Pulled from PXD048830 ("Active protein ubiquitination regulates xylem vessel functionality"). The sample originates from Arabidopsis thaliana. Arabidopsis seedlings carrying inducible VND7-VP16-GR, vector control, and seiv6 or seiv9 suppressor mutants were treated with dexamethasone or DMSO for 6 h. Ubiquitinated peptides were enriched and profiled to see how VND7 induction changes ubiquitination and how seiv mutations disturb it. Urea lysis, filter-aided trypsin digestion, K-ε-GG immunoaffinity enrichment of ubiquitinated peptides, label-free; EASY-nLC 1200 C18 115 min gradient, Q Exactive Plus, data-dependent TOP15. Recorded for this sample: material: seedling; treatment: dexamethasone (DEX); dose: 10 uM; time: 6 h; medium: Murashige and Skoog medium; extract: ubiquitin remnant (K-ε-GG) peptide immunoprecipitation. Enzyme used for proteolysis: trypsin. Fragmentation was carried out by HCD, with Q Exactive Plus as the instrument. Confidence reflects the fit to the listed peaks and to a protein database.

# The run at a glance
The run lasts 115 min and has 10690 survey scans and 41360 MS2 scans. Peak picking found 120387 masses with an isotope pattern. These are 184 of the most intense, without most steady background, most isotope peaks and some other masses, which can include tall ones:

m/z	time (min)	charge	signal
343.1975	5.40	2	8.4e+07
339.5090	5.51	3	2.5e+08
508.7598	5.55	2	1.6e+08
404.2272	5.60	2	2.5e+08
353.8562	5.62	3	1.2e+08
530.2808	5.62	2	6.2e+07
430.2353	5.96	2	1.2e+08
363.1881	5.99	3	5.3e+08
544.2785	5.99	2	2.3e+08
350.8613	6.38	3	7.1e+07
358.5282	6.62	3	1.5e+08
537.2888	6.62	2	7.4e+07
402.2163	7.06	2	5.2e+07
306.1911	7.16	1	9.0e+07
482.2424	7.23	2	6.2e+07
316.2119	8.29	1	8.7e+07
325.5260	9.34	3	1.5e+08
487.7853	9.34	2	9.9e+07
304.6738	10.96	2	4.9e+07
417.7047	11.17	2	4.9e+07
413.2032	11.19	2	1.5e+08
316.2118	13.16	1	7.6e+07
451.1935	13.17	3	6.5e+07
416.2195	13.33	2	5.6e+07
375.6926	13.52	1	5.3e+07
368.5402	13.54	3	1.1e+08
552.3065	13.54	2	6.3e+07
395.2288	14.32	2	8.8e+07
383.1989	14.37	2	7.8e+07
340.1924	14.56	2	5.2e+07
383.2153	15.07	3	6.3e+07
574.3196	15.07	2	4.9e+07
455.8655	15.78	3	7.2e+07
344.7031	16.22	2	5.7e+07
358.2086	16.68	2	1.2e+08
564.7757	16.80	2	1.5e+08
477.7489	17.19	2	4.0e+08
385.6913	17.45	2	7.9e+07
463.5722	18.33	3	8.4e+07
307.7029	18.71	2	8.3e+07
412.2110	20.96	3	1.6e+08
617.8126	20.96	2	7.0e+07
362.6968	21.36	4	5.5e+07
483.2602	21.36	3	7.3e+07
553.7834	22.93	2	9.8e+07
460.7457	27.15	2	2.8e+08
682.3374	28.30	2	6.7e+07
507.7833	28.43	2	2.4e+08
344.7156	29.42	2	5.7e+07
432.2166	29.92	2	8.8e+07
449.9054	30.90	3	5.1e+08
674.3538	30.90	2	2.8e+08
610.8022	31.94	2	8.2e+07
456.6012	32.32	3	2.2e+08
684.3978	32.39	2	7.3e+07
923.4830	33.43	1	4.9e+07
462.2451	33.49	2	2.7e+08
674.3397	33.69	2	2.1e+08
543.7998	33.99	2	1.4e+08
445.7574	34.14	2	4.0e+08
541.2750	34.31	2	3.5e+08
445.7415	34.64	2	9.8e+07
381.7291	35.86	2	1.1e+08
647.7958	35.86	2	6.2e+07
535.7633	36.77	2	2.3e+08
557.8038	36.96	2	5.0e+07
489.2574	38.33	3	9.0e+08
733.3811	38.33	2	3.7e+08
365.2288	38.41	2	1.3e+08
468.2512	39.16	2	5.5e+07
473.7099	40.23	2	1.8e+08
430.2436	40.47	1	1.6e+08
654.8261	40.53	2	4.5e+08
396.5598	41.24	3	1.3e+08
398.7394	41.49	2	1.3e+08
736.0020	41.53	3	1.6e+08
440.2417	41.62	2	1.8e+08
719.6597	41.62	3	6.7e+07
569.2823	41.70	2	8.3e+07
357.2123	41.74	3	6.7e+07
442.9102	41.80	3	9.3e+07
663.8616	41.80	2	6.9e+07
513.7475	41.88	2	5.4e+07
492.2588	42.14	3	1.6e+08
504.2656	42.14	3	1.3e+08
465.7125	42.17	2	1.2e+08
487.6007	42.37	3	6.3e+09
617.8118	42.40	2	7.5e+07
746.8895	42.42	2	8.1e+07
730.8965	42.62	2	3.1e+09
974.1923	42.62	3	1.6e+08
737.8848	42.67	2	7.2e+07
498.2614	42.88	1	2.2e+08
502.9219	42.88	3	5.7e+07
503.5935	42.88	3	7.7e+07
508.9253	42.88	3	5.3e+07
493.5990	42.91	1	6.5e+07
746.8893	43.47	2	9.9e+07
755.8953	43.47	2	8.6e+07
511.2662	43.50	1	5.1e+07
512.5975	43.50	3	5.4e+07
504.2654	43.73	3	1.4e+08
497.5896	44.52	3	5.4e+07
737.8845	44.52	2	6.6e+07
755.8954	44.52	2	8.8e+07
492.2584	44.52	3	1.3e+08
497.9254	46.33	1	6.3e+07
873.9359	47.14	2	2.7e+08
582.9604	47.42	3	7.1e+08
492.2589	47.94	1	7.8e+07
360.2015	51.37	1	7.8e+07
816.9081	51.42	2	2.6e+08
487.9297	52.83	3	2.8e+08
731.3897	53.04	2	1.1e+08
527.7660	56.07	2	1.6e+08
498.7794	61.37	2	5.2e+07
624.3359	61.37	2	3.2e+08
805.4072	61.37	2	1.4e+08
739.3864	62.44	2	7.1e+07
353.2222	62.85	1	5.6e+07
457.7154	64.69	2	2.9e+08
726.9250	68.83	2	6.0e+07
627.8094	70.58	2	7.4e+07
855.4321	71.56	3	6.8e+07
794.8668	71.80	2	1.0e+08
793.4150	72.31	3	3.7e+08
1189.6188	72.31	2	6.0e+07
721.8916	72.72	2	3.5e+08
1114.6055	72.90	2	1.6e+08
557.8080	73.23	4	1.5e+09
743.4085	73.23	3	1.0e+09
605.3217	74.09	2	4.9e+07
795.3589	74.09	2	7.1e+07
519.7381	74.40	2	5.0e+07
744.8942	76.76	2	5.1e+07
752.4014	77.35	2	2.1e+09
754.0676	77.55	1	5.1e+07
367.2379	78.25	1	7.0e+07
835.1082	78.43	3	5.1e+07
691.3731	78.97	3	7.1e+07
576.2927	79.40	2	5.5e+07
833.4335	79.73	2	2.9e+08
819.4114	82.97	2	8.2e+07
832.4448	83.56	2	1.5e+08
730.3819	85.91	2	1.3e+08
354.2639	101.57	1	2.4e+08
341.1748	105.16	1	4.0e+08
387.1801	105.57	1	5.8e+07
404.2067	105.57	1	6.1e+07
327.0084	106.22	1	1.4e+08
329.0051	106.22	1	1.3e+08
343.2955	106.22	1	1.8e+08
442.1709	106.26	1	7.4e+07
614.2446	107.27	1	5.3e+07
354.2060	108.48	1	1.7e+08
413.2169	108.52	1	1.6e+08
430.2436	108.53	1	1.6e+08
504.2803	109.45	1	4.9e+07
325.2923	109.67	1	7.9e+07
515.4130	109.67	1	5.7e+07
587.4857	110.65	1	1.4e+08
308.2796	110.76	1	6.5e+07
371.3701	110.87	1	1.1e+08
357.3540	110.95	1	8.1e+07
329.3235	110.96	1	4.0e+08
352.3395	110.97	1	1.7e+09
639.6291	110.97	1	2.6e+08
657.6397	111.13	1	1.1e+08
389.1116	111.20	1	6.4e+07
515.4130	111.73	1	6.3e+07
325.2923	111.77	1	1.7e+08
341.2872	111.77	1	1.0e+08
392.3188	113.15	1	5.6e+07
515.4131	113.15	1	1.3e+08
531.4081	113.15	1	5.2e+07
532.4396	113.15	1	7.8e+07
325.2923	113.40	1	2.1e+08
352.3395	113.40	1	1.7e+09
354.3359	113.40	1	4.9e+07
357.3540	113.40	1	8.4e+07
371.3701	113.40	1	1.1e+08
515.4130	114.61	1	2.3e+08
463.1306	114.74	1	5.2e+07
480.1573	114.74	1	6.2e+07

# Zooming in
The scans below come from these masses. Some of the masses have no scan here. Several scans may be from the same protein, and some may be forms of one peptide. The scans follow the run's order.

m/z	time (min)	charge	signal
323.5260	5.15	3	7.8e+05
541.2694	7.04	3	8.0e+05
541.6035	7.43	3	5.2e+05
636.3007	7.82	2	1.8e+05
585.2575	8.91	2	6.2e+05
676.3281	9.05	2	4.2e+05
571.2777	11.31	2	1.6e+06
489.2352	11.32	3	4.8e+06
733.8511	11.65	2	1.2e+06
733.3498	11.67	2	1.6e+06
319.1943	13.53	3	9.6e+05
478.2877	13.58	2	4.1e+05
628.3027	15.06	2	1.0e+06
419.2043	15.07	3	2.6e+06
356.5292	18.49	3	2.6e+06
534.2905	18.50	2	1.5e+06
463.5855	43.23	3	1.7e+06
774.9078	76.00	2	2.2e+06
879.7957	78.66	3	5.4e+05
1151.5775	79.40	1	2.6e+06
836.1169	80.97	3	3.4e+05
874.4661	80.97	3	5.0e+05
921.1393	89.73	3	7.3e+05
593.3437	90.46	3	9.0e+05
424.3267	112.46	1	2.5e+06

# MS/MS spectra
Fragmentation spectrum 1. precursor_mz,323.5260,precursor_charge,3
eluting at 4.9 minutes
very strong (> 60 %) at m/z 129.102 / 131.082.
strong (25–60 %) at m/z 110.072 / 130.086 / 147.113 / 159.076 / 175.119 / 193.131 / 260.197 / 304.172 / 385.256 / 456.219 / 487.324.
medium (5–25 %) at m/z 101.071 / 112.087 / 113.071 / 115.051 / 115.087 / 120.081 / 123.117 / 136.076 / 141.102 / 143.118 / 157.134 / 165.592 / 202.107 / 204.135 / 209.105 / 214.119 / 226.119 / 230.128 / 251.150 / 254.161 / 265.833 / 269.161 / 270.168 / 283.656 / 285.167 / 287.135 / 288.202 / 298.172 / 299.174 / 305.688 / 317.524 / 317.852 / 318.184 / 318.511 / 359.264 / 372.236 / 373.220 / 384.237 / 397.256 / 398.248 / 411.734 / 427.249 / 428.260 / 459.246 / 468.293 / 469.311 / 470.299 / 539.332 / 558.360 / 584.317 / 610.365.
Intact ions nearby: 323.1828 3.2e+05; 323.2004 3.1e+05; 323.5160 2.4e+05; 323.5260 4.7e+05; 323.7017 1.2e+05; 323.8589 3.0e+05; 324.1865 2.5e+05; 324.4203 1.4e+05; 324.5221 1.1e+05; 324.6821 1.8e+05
What each peak is: {"imm. R-NH3": 112.087, "y1": 175.119, "y3++": 193.131, "b2": 254.161, "b5-H2O++": 283.656, "y2": 288.202, "y5-H2O++": 305.688, "precursor-H2O+++": 317.524, "precursor-NH3+++": 317.852, "y3": 385.256, "b4": 456.219, "b5": 584.317, "y5-H2O": 610.365}
Proposed peptides:
1. RPSDKPLR: firm
Source protein: Elongation factor 1-alpha 1 (A1, P0DH99)

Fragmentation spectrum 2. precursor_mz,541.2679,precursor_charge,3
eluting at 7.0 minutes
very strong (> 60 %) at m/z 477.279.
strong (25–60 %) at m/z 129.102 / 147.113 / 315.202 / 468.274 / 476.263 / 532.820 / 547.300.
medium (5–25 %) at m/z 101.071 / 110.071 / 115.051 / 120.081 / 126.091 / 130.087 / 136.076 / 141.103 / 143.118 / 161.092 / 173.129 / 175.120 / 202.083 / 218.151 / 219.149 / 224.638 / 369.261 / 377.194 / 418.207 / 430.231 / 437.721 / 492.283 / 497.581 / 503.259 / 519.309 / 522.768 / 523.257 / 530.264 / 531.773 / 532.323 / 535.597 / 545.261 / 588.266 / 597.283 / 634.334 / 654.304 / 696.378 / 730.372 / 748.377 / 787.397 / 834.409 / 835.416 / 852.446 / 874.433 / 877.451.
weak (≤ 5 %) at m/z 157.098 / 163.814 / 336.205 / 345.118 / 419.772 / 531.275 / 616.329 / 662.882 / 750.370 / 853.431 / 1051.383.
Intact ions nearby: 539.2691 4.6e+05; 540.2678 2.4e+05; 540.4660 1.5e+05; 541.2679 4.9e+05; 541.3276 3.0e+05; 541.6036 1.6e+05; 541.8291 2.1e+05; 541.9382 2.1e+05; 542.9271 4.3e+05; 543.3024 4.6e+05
What each peak is: {"y1-H2O": 129.102, "y1-NH3": 130.087, "imm. Y": 136.076, "y1": 147.113, "int SN": 202.083, "y2": 218.151, "y3": 315.202, "b3": 377.194, "b8++": 418.207, "y4": 430.231, "y7++": 437.721, "b4": 476.263, "a5": 519.309, "precursor-NH3+++": 535.597, "y5": 545.261, "b5": 547.300, "b6": 634.334, "b11++": 654.304, "b7-H2O": 730.372, "b7": 748.377, "y6": 787.397, "b8": 835.416, "y7": 874.433}
Proposed peptides:
1. RGYVASNSK[GG]DDPAK: firm
Source protein: Elongation factor 1-alpha 1 (A1, P0DH99)

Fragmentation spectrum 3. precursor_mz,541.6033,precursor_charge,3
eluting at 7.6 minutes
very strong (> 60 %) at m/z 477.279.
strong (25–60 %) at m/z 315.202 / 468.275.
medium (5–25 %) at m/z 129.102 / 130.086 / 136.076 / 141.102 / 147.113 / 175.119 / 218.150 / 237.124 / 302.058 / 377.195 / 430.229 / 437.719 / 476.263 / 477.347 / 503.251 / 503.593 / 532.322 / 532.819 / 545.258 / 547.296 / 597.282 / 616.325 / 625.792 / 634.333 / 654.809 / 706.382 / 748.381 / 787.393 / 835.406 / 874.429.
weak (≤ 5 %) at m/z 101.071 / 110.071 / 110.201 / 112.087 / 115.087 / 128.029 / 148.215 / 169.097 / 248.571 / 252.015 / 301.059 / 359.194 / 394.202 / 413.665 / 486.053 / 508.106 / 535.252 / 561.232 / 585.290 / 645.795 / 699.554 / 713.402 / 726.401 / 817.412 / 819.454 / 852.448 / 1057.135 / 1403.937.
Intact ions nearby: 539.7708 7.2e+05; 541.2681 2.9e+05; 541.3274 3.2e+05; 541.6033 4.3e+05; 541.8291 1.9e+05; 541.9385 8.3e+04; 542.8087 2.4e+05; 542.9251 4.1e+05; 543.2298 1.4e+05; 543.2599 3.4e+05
What each peak is: {"imm. R-NH3": 112.087, "y1-H2O": 129.102, "y1-NH3": 130.086, "imm. Y": 136.076, "y1": 147.113, "y2": 218.150, "y3": 315.202, "b3": 377.195, "y6++": 394.202, "y4": 430.229, "y7++": 437.719, "b4": 476.263, "y5": 545.258, "b5": 547.296, "b6-H2O": 616.325, "b6": 634.333, "b11-NH3++": 645.795, "b7": 748.381, "y6": 787.393, "b8": 835.406, "y7": 874.429}
Proposed peptides:
1. RGYVASNSK[GG]DDPAK as its M+1 isotope: firm
Source protein: Elongation factor 1-alpha 1 (A1, P0DH99)

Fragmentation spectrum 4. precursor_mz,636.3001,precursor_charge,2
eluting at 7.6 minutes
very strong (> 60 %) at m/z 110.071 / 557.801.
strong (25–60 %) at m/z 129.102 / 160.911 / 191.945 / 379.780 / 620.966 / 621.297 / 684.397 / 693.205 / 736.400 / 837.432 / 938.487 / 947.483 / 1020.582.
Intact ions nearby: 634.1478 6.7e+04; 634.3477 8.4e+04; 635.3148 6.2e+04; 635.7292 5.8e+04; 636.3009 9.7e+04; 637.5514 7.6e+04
What each peak is: {"y1-H2O": 129.102, "y5": 736.400, "y6": 837.432, "y7": 938.487}
Proposed peptides:
1. M[Oxidation]DATTPK[GG]YSK: good
Source protein: Elongation factor 1-alpha 1 (A1, P0DH99)

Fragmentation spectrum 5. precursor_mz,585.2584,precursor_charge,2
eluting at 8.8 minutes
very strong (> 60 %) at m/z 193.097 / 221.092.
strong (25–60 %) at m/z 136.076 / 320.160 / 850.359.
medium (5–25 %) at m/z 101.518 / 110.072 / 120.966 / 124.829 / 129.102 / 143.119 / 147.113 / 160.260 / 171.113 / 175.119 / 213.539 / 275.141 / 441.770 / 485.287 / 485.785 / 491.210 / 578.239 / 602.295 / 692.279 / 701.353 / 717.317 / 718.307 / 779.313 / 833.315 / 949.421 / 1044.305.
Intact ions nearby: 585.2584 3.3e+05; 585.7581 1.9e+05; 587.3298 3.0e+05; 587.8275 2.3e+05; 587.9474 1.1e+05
What each peak is: {"imm. Y": 136.076, "int VA-CO": 143.119, "int VA": 171.113, "a2": 193.097, "b2": 221.092, "b3": 320.160, "y3": 491.210, "y4": 578.239, "y5": 692.279, "y6": 779.313, "y7-NH3": 833.315, "y7": 850.359, "y8": 949.421}
Proposed peptides:
1. GYVASNSK[GG]DD: firm
Source protein: Elongation factor 1-alpha 1 (A1, P0DH99)

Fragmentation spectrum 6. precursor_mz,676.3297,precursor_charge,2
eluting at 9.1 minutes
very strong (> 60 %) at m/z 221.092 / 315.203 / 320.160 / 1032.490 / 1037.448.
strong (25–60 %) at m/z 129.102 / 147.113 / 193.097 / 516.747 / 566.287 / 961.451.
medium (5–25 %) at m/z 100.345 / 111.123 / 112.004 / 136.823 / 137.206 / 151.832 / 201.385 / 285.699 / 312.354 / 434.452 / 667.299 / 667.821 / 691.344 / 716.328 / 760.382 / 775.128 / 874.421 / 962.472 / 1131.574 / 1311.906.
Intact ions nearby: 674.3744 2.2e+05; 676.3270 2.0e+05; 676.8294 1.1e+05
Relative to scan 5, the neutral mass is about 182.14 Da heavier. Recurring here: scan 5's b2 and b3. Shifted by that mass: scan 5's y4 to 760.382 (y7 here), y5 to 874.421 (y8 here), y6 to 961.451 (y9 here), y7 to 1032.490 (y10 here), y8 to 1131.574 (y11 here).
What each peak is: {"y1-H2O": 129.102, "y1": 147.113, "a2": 193.097, "b2": 221.092, "y3": 315.203, "b3": 320.160, "y10++": 516.747, "y11++": 566.287, "precursor-NH3++": 667.821, "y7": 760.382, "y8": 874.421, "y9": 961.451, "y10": 1032.490, "b10": 1037.448, "y11": 1131.574}
Proposed peptides:
1. GYVASNSKDDPAK: firm
Source protein: Elongation factor 1-alpha 1 (A1, P0DH99)

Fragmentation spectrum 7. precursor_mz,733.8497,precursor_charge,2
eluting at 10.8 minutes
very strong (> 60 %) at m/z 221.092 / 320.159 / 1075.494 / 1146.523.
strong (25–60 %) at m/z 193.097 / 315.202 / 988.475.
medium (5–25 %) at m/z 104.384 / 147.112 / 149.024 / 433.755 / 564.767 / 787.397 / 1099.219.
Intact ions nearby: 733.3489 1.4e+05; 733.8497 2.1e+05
What each peak is: {"y1": 147.112, "a2": 193.097, "b2": 221.092, "y3": 315.202, "b3": 320.159, "y10-H2O++": 564.767, "y6": 787.397, "y8": 988.475, "y9": 1075.494, "y10": 1146.523}
Proposed peptides:
1. GYVASNSK[GG]DDPAK as its M+1 isotope: firm
Source protein: Elongation factor 1-alpha 1 (A1, P0DH99)

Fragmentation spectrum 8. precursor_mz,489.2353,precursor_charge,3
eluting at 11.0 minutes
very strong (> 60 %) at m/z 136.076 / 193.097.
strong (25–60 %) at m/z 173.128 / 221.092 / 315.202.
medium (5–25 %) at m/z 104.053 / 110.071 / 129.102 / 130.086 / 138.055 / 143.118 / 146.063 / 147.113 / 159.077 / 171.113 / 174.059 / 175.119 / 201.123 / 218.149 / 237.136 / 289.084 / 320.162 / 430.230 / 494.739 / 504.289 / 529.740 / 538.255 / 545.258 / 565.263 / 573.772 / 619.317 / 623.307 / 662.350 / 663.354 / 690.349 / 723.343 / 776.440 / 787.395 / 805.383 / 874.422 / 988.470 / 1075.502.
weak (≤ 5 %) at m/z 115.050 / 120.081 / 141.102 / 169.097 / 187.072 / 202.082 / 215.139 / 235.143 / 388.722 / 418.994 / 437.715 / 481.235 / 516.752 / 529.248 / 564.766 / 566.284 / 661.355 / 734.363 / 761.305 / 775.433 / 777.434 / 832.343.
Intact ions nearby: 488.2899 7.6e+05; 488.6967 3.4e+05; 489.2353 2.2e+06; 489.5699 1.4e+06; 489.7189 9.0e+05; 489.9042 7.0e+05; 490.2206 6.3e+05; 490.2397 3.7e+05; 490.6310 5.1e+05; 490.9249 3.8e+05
Compared with scan 6, the neutral mass is about 114.04 Da heavier. Recurring here: scan 6's b2, b3, y1 and y3. Moved by the same mass, divided by the ion's charge: that scan's y7 to 874.422, y8 to 988.470, y9 to 1075.502, y10++ to 573.772, y11++ to 623.307.
What each peak is: {"y1-H2O": 129.102, "y1-NH3": 130.086, "imm. Y": 136.076, "int PA-CO": 141.102, "int VA-CO": 143.118, "y1": 147.113, "int AS": 159.077, "int PA": 169.097, "int VA": 171.113, "a2": 193.097, "y2-NH3": 201.123, "int SN": 202.082, "y2": 218.149, "b2": 221.092, "y3": 315.202, "b3": 320.162, "y4": 430.230, "y7++": 437.715, "y8++": 494.739, "y9-H2O++": 529.248, "y9-NH3++": 529.740, "y9++": 538.255, "y5": 545.258, "y10-H2O++": 564.766, "y10-NH3++": 565.263, "y10++": 573.772, "y11++": 623.307, "y6": 787.395, "y7": 874.422, "y8": 988.470, "y9": 1075.502}
Proposed peptides:
1. GYVASNSK[GG]DDPAK: firm
Source protein: Elongation factor 1-alpha 1 (A1, P0DH99)

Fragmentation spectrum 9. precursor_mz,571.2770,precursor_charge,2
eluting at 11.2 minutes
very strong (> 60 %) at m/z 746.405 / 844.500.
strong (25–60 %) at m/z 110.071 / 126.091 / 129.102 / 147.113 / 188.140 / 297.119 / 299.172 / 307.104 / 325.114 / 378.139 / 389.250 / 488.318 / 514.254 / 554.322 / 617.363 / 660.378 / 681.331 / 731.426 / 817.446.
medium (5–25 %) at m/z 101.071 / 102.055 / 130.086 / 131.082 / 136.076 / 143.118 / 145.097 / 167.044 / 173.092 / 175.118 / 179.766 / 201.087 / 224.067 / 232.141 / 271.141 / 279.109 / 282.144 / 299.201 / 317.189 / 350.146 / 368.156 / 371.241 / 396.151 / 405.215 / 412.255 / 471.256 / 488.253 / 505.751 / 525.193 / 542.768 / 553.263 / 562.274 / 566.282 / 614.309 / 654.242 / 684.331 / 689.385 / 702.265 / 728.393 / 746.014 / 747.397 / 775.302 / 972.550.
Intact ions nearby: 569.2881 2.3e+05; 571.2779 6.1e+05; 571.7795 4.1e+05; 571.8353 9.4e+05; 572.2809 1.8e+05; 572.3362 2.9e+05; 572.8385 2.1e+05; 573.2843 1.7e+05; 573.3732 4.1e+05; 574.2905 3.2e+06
What each peak is: {"imm. E": 102.055, "imm. H": 110.071, "y1-H2O": 129.102, "y1-NH3": 130.086, "y1": 147.113, "a3": 368.156, "b3-H2O": 378.139, "b3": 396.151, "int EK[GG]V": 471.256, "y3": 488.318, "b4": 525.193, "precursor-H2O++": 562.274, "y4": 617.363, "b5": 654.242, "y5-H2O": 728.393, "y5": 746.405}
Proposed peptides:
1. HEEEEK[GG]VK: good
2. HEEEEVK[GG]K: speculative
Source protein: Sulfate transporter 1.2 (SULTR1;2, Q9MAX3)

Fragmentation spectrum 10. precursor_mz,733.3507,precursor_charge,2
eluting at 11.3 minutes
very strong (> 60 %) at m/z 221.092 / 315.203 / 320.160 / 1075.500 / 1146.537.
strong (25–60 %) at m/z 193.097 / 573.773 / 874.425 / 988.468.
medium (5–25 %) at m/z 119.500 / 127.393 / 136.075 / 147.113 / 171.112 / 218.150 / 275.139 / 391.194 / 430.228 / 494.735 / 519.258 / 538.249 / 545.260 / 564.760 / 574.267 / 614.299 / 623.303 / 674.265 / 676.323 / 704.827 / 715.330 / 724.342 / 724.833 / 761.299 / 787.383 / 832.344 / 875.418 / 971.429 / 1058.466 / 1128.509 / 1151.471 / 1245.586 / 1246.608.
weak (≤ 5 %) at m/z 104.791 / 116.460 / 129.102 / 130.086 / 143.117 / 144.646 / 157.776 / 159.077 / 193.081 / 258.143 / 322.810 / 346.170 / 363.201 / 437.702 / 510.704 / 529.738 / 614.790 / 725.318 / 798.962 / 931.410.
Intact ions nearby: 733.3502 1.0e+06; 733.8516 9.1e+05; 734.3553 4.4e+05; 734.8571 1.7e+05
The same neutral mass as scan 8, in a different charge state and at about the same time. Recurring here: scan 8's y6, y7, y8, y8++, y9, y9++, y10++ and y11++.
What each peak is: {"y1-H2O": 129.102, "y1-NH3": 130.086, "imm. Y": 136.075, "int VA-CO": 143.117, "y1": 147.113, "int AS": 159.077, "int VA": 171.112, "a2": 193.097, "y2": 218.150, "b2": 221.092, "int VAS": 258.143, "y3": 315.203, "b3": 320.160, "a4": 363.201, "b4": 391.194, "y4": 430.228, "y8++": 494.735, "y9-NH3++": 529.738, "y9++": 538.249, "y5": 545.260, "y10-H2O++": 564.760, "y10++": 573.773, "b6-H2O": 574.267, "y11-H2O++": 614.299, "y11-NH3++": 614.790, "y11++": 623.303, "y12++": 704.827, "precursor-H2O++": 724.342, "precursor-NH3++": 724.833, "y6": 787.383, "y7": 874.425, "y8-NH3": 971.429, "y8": 988.468, "y9-NH3": 1058.466, "y9": 1075.500, "y10": 1146.537}
Proposed peptides:
1. GYVASNSK[GG]DDPAK: firm
Source protein: Elongation factor 1-alpha 1 (A1, P0DH99)

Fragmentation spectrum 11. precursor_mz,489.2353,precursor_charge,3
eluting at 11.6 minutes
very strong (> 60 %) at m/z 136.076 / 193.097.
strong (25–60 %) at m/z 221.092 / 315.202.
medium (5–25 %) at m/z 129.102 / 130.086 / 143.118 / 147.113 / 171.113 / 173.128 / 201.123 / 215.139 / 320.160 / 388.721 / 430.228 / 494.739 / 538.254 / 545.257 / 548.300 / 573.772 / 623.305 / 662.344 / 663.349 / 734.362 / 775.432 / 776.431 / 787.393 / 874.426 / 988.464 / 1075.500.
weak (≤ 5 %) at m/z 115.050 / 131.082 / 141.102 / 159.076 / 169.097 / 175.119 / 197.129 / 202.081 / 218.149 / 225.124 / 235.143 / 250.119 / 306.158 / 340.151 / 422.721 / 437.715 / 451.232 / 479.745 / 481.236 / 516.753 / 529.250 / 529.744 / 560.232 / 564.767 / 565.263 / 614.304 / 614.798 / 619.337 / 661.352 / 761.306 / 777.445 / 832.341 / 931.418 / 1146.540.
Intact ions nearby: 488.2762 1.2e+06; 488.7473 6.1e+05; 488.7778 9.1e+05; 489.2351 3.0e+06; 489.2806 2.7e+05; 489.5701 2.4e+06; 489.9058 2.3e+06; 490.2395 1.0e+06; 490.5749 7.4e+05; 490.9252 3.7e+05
The same precursor as scan 8. Recurring here: scan 8's y7, y7++, y8, y8++, y9, y9++, y10++ and y11++.
What each peak is: {"y1-H2O": 129.102, "y1-NH3": 130.086, "int AS-CO": 131.082, "imm. Y": 136.076, "int PA-CO": 141.102, "int VA-CO": 143.118, "y1": 147.113, "int AS": 159.076, "int PA": 169.097, "int VA": 171.113, "a2": 193.097, "y2-NH3": 201.123, "int SN": 202.081, "y2": 218.149, "b2": 221.092, "y3": 315.202, "b3": 320.160, "y4": 430.228, "y7++": 437.715, "y8++": 494.739, "y9-H2O++": 529.250, "y9-NH3++": 529.744, "y9++": 538.254, "y5": 545.257, "int SK[GG]DD": 560.232, "y10-H2O++": 564.767, "y10-NH3++": 565.263, "y10++": 573.772, "y11-H2O++": 614.304, "y11-NH3++": 614.798, "y11++": 623.305, "y6": 787.393, "y7": 874.426, "y8": 988.464, "y9": 1075.500, "y10": 1146.540}
Proposed peptides:
1. GYVASNSK[GG]DDPAK: firm
Source protein: Elongation factor 1-alpha 1 (A1, P0DH99)

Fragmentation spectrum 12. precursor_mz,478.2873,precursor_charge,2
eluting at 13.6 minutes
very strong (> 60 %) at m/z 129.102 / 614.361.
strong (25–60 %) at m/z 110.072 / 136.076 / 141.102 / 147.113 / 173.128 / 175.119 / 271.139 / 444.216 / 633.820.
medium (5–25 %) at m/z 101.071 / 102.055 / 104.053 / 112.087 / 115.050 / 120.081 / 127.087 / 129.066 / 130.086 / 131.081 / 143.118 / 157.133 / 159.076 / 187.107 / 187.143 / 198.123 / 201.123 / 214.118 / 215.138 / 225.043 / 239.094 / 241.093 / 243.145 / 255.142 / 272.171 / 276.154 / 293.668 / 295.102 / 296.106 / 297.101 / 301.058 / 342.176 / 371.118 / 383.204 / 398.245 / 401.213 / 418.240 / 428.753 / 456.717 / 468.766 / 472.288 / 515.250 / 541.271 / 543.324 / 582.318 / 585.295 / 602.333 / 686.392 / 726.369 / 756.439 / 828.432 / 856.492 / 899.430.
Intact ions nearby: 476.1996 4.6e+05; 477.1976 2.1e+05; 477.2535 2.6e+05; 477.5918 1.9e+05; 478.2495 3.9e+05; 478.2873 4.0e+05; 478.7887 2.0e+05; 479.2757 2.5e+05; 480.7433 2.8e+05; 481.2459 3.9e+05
What each peak is: {"imm. R-NH3": 112.087, "y1": 175.119, "y2-NH3": 255.142, "y2": 272.171, "y7++": 428.753, "y4": 472.288, "y5": 543.324, "y6": 614.361, "y7": 856.492}
Proposed peptides:
1. VK[GG]AASLPR: good
Source protein: Sulfate transporter 1.2 (SULTR1;2, Q9MAX3)

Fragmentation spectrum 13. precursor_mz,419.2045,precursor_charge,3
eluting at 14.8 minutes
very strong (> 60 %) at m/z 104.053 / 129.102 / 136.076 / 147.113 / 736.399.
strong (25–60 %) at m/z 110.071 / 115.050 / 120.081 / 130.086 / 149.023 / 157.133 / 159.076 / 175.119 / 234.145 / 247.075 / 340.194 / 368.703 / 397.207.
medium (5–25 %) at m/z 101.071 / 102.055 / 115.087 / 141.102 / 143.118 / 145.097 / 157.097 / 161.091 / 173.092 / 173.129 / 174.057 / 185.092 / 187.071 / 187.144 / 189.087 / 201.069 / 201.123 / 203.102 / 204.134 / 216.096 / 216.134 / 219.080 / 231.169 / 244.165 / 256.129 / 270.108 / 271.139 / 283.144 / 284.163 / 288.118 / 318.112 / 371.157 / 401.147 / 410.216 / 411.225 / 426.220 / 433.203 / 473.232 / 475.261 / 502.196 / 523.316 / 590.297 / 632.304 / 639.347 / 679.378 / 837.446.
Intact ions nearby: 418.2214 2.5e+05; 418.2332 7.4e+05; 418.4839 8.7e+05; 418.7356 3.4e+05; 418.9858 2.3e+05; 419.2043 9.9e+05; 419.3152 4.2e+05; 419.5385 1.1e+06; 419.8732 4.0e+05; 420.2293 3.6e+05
What each peak is: {"imm. M": 104.053, "y1-H2O": 129.102, "y1-NH3": 130.086, "imm. Y": 136.076, "int AT-CO": 145.097, "y1": 147.113, "int DA-CO": 159.076, "int AT": 173.092, "int TT-H2O": 185.092, "int DA": 187.071, "int TT": 203.102, "y2-H2O": 216.134, "a2": 219.080, "y2": 234.145, "b2": 247.075, "int DAT-H2O": 270.108, "int DAT": 288.118, "b3": 318.112, "y5++": 368.703, "y3": 397.207, "b4-H2O": 401.147, "b5-H2O": 502.196, "int PK[GG]YS": 590.297, "y4": 639.347, "y5": 736.399, "y6": 837.446}
Proposed peptides:
1. MDATTPK[GG]YSK: firm
Source protein: Elongation factor 1-alpha 1 (A1, P0DH99)

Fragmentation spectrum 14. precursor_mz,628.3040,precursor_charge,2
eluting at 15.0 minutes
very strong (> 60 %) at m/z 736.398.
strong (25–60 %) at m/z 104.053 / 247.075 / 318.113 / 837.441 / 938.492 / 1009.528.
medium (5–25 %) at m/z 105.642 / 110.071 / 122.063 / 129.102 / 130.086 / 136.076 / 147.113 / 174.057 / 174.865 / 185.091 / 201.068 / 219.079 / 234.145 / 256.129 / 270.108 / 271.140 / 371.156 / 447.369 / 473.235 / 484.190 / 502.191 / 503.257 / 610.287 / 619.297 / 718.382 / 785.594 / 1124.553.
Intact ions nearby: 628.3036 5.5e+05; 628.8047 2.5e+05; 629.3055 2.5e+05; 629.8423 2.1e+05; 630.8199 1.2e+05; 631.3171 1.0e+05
Same neutral mass as scan 13, at another charge and at about the same time. Shared peaks include scan 13's b2, b3, y1, y2, y5 and y6.
What each peak is: {"imm. M": 104.053, "y1-H2O": 129.102, "y1-NH3": 130.086, "imm. Y": 136.076, "y1": 147.113, "a2": 219.079, "y2": 234.145, "b2": 247.075, "b3": 318.113, "b5-H2O": 502.191, "precursor-H2O++": 619.297, "y5-H2O": 718.382, "y5": 736.398, "y6": 837.441, "y7": 938.492, "y8": 1009.528, "y9": 1124.553}
Proposed peptides:
1. MDATTPK[GG]YSK: firm
Source protein: Elongation factor 1-alpha 1 (A1, P0DH99)

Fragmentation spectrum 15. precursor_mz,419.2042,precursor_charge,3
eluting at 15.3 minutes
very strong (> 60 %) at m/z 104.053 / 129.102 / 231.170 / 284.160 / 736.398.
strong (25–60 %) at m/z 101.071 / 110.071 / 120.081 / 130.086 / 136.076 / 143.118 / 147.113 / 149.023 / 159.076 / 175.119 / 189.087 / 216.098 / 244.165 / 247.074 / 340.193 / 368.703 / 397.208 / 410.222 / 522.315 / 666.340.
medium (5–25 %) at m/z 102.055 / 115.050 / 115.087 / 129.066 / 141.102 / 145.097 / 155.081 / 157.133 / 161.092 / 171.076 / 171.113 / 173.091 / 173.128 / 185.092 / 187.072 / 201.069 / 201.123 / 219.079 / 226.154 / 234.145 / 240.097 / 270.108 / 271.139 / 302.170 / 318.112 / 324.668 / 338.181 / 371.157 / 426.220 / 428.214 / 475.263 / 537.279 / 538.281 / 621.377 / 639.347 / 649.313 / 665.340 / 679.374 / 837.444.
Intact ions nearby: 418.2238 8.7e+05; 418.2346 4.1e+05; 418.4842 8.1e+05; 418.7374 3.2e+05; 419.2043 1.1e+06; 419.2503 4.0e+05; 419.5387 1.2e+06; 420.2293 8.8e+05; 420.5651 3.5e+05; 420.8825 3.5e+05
The same precursor as scan 13. Recurring here: that scan's b3, y1, y2, y3, y4, y5, y5++ and y6.
What each peak is: {"imm. M": 104.053, "y1-H2O": 129.102, "y1-NH3": 130.086, "imm. Y": 136.076, "y1": 147.113, "a2": 219.079, "y2": 234.145, "b2": 247.074, "b3": 318.112, "y5++": 368.703, "y3": 397.208, "y6-H2O++": 410.222, "y4": 639.347, "y5": 736.398, "y6": 837.444}
Proposed peptides:
1. MDATTPK[GG]YSK: firm
Source protein: Elongation factor 1-alpha 1 (A1, P0DH99)

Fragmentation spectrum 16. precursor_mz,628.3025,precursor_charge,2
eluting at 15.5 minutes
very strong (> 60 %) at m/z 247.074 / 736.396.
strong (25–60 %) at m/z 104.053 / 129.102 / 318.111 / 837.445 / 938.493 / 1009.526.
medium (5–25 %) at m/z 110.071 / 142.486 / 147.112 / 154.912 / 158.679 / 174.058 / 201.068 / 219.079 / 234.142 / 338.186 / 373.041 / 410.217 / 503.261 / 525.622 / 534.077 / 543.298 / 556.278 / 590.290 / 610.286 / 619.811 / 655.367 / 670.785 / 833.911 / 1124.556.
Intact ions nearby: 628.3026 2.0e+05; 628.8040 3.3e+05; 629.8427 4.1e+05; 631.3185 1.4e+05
Same neutral mass as scan 15, in a different charge state and at about the same time. Shared peaks include scan 15's b2, b3, y1, y2, y5 and y6.
What each peak is: {"imm. M": 104.053, "y1-H2O": 129.102, "y1": 147.112, "a2": 219.079, "y2": 234.142, "b2": 247.074, "b3": 318.111, "y6-H2O++": 410.217, "int PK[GG]Y": 503.261, "int PK[GG]YS": 590.290, "y5": 736.396, "y6": 837.445, "y7": 938.493, "y8": 1009.526, "y9": 1124.556}
Proposed peptides:
1. MDATTPK[GG]YSK: firm
Source protein: Elongation factor 1-alpha 1 (A1, P0DH99)

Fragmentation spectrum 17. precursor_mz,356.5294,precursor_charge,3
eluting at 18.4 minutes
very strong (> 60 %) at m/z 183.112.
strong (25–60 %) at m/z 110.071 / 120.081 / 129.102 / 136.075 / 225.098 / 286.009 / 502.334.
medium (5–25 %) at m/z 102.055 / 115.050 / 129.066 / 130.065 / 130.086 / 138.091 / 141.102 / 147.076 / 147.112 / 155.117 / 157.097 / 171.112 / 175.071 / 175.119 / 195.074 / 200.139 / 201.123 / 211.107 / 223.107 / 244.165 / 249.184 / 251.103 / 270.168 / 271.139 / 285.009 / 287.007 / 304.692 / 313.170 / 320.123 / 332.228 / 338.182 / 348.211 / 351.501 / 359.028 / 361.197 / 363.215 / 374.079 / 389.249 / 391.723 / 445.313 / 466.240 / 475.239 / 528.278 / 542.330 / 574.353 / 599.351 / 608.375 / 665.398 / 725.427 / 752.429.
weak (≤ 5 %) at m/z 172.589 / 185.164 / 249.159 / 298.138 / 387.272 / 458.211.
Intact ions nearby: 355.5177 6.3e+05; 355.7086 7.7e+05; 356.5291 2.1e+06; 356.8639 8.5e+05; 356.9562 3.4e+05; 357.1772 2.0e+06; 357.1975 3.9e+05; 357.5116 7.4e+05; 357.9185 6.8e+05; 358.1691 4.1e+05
What each peak is: {"a1": 102.055, "y1-H2O": 129.102, "y1-NH3": 130.086, "imm. Y": 136.075, "y1": 147.112, "a2": 201.123, "b2-H2O": 211.107, "b3-H2O": 298.138, "y2": 389.249, "y3": 502.334, "y4": 665.398, "y5": 752.429}
Proposed peptides:
1. EVSSYLK[GG]K: firm
Source protein: Elongation factor 1-alpha 1 (A1, P0DH99)

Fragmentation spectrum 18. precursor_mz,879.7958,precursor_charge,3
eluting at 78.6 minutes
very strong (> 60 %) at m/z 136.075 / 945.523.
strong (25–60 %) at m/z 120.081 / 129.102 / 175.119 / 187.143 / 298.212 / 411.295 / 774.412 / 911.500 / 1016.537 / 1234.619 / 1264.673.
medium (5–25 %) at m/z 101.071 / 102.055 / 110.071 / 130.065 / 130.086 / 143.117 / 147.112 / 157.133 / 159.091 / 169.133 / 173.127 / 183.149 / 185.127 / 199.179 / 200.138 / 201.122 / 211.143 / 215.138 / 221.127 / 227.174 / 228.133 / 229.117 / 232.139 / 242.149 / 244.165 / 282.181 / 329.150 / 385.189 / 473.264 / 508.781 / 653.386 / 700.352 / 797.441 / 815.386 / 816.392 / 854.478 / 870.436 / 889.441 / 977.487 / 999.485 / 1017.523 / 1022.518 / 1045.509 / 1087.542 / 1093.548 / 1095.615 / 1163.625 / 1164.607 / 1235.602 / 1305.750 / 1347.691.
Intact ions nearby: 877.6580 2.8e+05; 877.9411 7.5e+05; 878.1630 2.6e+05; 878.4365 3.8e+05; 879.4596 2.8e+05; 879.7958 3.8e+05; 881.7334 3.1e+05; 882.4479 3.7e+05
What each peak is: {"imm. E": 102.055, "imm. F": 120.081, "y1-H2O": 129.102, "y1-NH3": 130.086, "y1": 147.112, "a2": 201.122, "b2": 229.117, "int PGMV": 385.189, "y9++": 473.264, "y10++": 508.781, "b7": 889.441, "y9": 945.523, "y11": 1163.625, "y12": 1264.673}
Proposed peptides:
1. VETGM[Oxidation]IK[GG]PGMVVTFAPTGLTTEVK as its M+1 isotope: good
Source protein: Elongation factor 1-alpha 1 (A1, P0DH99)

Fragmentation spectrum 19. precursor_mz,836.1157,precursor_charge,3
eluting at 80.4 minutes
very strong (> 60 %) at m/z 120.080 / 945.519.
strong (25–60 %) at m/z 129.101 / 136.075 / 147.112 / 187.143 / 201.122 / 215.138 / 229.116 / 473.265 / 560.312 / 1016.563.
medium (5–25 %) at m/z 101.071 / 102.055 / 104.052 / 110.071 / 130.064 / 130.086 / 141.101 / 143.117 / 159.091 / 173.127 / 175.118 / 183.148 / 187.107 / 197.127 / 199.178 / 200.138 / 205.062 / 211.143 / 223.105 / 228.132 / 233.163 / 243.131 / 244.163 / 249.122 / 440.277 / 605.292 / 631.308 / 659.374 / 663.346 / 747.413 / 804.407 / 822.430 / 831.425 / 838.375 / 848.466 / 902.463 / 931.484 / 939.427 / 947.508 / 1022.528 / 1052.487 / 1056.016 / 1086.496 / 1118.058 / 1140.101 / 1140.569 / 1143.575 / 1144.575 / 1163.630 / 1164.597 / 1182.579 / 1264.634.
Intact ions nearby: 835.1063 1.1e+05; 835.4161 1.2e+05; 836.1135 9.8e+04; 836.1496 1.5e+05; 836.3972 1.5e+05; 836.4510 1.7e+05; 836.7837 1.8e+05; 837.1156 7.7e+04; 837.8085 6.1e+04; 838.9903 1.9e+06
What each peak is: {"imm. E": 102.055, "imm. M": 104.052, "imm. F": 120.080, "y1-H2O": 129.101, "y1-NH3": 130.086, "y1": 147.112, "a2": 201.122, "b2": 229.116, "y9++": 473.265, "b6": 631.308, "b13-H2O++": 663.346, "y7": 747.413, "y8-NH3": 831.425, "y8": 848.466, "y9": 945.519, "y10": 1016.563, "b11": 1143.575, "b11 M+1": 1144.575, "y11": 1163.630}
Proposed peptides:
1. VETGMIKPGMVVTFAPTGLTTEVK: good
Source protein: Elongation factor 1-alpha 1 (A1, P0DH99)

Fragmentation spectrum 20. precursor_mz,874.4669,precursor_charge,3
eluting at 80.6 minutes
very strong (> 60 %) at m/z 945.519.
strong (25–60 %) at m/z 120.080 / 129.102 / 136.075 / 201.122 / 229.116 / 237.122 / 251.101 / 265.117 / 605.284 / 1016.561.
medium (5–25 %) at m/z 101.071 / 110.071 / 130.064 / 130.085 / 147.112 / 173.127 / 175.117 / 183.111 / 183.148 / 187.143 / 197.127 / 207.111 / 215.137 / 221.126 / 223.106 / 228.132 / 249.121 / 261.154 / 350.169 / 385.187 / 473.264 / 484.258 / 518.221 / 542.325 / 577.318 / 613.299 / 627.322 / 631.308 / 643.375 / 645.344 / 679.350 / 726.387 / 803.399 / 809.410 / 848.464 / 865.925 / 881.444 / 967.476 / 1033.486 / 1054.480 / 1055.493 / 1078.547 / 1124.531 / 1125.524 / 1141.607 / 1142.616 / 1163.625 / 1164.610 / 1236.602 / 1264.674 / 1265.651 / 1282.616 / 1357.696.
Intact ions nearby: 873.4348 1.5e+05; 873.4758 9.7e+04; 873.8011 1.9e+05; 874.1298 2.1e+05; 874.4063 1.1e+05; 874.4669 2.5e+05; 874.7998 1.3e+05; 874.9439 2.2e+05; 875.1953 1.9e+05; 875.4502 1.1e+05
What each peak is: {"imm. F": 120.080, "y1-H2O": 129.102, "y1-NH3": 130.085, "y1": 147.112, "a2": 201.122, "b2": 229.116, "int PGMV": 385.187, "y9++": 473.264, "int PGMVV": 484.258, "b5": 518.221, "y5": 577.318, "b6-H2O": 613.299, "b6": 631.308, "y8": 848.464, "y9": 945.519, "y10": 1016.561, "y11": 1163.625, "y12": 1264.674}
Proposed peptides:
1. VETGMIK[GG]PGMVVTFAPTGLTTEVK as its M+1 isotope: good
Source protein: Elongation factor 1-alpha 1 (A1, P0DH99)

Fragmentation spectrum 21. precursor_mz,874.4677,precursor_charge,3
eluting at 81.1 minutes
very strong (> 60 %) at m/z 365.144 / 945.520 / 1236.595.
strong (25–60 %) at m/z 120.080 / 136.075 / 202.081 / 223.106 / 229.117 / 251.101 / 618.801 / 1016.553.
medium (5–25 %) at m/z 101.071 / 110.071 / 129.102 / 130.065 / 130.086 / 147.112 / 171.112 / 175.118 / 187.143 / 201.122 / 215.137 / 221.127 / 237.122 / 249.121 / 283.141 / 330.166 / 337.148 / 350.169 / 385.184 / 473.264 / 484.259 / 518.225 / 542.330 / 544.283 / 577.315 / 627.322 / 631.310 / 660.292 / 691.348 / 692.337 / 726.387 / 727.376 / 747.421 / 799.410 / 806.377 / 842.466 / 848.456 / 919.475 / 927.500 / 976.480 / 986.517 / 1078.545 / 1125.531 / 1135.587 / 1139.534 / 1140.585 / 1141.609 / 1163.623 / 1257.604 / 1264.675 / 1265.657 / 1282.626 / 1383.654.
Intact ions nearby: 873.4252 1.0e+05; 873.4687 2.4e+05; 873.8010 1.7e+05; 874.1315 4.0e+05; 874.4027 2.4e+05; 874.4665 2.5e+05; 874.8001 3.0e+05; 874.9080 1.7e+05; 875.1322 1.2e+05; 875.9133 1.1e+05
What each peak is: {"imm. F": 120.080, "y1-H2O": 129.102, "y1-NH3": 130.086, "y1": 147.112, "a2": 201.122, "b2": 229.117, "b3": 330.166, "y9++": 473.264, "int PGMVV": 484.259, "b5": 518.225, "y5": 577.315, "b6": 631.310, "y7": 747.421, "y9": 945.520, "y10": 1016.553, "y11": 1163.623, "y12": 1264.675}
Proposed peptides:
1. VETGMIK[GG]PGMVVTFAPTGLTTEVK as its M+1 isotope: firm
Source protein: Elongation factor 1-alpha 1 (A1, P0DH99)

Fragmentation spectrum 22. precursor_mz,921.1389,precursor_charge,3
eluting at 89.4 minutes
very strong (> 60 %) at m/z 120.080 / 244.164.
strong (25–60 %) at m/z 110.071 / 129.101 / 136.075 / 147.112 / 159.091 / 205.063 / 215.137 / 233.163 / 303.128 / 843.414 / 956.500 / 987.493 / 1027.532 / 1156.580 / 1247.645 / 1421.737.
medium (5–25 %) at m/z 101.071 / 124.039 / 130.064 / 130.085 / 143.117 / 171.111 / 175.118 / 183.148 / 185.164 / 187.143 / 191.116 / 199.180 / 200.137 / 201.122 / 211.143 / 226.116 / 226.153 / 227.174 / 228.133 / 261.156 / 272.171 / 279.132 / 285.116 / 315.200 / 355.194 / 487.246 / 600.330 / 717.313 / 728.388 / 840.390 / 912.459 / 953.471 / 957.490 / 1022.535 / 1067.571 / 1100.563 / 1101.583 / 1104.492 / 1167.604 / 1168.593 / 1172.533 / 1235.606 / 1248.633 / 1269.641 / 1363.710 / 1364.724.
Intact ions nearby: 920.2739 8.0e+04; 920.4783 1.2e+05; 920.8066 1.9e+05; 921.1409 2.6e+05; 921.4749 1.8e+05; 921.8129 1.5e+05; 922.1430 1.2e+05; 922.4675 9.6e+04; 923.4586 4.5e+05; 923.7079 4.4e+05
What each peak is: {"imm. Q": 101.071, "y1-H2O": 129.101, "y1-NH3": 130.085, "imm. Y": 136.075, "y1": 147.112, "imm. W": 159.091, "y2-H2O": 226.153, "y2": 244.164, "b3-H2O": 285.116, "b3": 303.128, "y3-H2O": 355.194, "y4": 487.246, "y5": 600.330, "b6": 717.313, "y6": 728.388, "y7": 843.414, "y8": 956.500, "y9": 1027.532, "b8-H2O": 1104.492, "y10": 1156.580, "y12-H2O": 1364.724}
Proposed peptides:
1. STNLDWYK[GG]GPTLLEALDQINEPK as its M+2 isotope: firm
Source protein: Elongation factor 1-alpha 1 (A1, P0DH99)

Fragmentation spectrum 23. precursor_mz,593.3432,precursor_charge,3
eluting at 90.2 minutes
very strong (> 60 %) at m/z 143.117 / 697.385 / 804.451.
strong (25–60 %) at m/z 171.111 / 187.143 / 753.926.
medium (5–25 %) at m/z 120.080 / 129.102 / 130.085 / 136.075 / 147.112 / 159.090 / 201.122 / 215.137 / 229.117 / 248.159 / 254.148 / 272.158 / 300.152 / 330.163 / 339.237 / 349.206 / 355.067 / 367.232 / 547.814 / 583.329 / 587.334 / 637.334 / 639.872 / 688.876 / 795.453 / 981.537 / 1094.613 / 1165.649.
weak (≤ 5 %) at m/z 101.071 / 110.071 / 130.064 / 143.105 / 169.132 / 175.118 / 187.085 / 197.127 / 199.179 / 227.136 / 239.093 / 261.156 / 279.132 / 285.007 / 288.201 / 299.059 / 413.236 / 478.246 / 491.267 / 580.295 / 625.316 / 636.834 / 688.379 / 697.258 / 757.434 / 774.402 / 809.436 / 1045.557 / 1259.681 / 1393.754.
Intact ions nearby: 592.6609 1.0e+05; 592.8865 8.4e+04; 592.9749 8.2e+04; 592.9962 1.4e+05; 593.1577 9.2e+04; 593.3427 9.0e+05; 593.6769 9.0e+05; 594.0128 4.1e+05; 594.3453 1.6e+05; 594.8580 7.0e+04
What each peak is: {"imm. F": 120.080, "y1-H2O": 129.102, "y1-NH3": 130.085, "a2": 143.117, "y1": 147.112, "imm. W": 159.090, "b2": 171.111, "int IT-CO": 187.143, "int IT-H2O": 197.127, "int ID-CO": 201.122, "int IT": 215.137, "int ID": 229.117, "y2": 248.159, "b3-H2O": 254.148, "b3": 272.158, "int DIA": 300.152, "int TID": 330.163, "y3": 349.206, "b4-H2O": 367.232, "int IDIA": 413.236, "y4": 478.246, "y7++": 491.267, "y8++": 547.814, "y9++": 583.329, "precursor-H2O+++": 587.334, "y5": 625.316, "y10++": 639.872, "y11-H2O++": 688.379, "y11-NH3++": 688.876, "y11++": 697.385, "y12++": 753.926, "y6": 795.453, "y13++": 804.451, "y7": 981.537, "y8": 1094.613, "y9": 1165.649, "y11": 1393.754}
Proposed peptides:
1. GITIDIALWK[Trimethyl]FETTK: good
Source protein: Elongation factor 1-alpha 1 (A1, P0DH99)

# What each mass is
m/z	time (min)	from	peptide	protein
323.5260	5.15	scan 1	RPSDKPLR	A1
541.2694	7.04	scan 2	RGYVASNSK[GG]DDPAK	A1
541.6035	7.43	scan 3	RGYVASNSK[GG]DDPAK as its M+1 isotope	A1
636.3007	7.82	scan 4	M[Oxidation]DATTPK[GG]YSK	A1
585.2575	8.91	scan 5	GYVASNSK[GG]DD	A1
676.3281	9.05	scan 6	GYVASNSKDDPAK	A1
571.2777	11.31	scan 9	HEEEEK[GG]VK	SULTR1;2
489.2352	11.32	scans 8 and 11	GYVASNSK[GG]DDPAK	A1
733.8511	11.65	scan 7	GYVASNSK[GG]DDPAK as its M+1 isotope	A1
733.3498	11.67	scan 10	GYVASNSK[GG]DDPAK	A1
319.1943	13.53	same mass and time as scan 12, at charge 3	VK[GG]AASLPR	SULTR1;2
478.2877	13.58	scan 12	VK[GG]AASLPR	SULTR1;2
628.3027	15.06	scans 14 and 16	MDATTPK[GG]YSK	A1
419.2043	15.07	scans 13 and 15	MDATTPK[GG]YSK	A1
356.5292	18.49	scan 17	EVSSYLK[GG]K	A1
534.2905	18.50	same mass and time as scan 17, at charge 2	EVSSYLK[GG]K	A1
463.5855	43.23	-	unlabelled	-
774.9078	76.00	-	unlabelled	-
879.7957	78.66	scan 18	VETGM[Oxidation]IK[GG]PGMVVTFAPTGLTTEVK as its M+1 isotope	A1
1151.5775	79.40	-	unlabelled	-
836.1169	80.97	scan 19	VETGMIKPGMVVTFAPTGLTTEVK	A1
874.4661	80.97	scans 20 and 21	VETGMIK[GG]PGMVVTFAPTGLTTEVK as its M+1 isotope	A1
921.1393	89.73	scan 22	STNLDWYK[GG]GPTLLEALDQINEPK as its M+2 isotope	A1
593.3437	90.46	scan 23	GITIDIALWK[Trimethyl]FETTK	A1
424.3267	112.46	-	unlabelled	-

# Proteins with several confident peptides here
- Scans 1, 2, 3, 4, 5, 6, 7, 8, 10, 11, 13, 14, 15, 16, 17, 18, 19, 20, 21, 22 and 23: 9 peptides of Elongation factor 1-alpha 1 (A1, P0DH99). These scans cover residues 70-84, 155-164, 173-180, 205-235, 255-278 and 310-323 of its 449 residues.
- Scans 9 and 12: 2 peptides of Sulfate transporter 1.2 (SULTR1;2, Q9MAX3). These scans cover residues 558-571 of its 653 residues.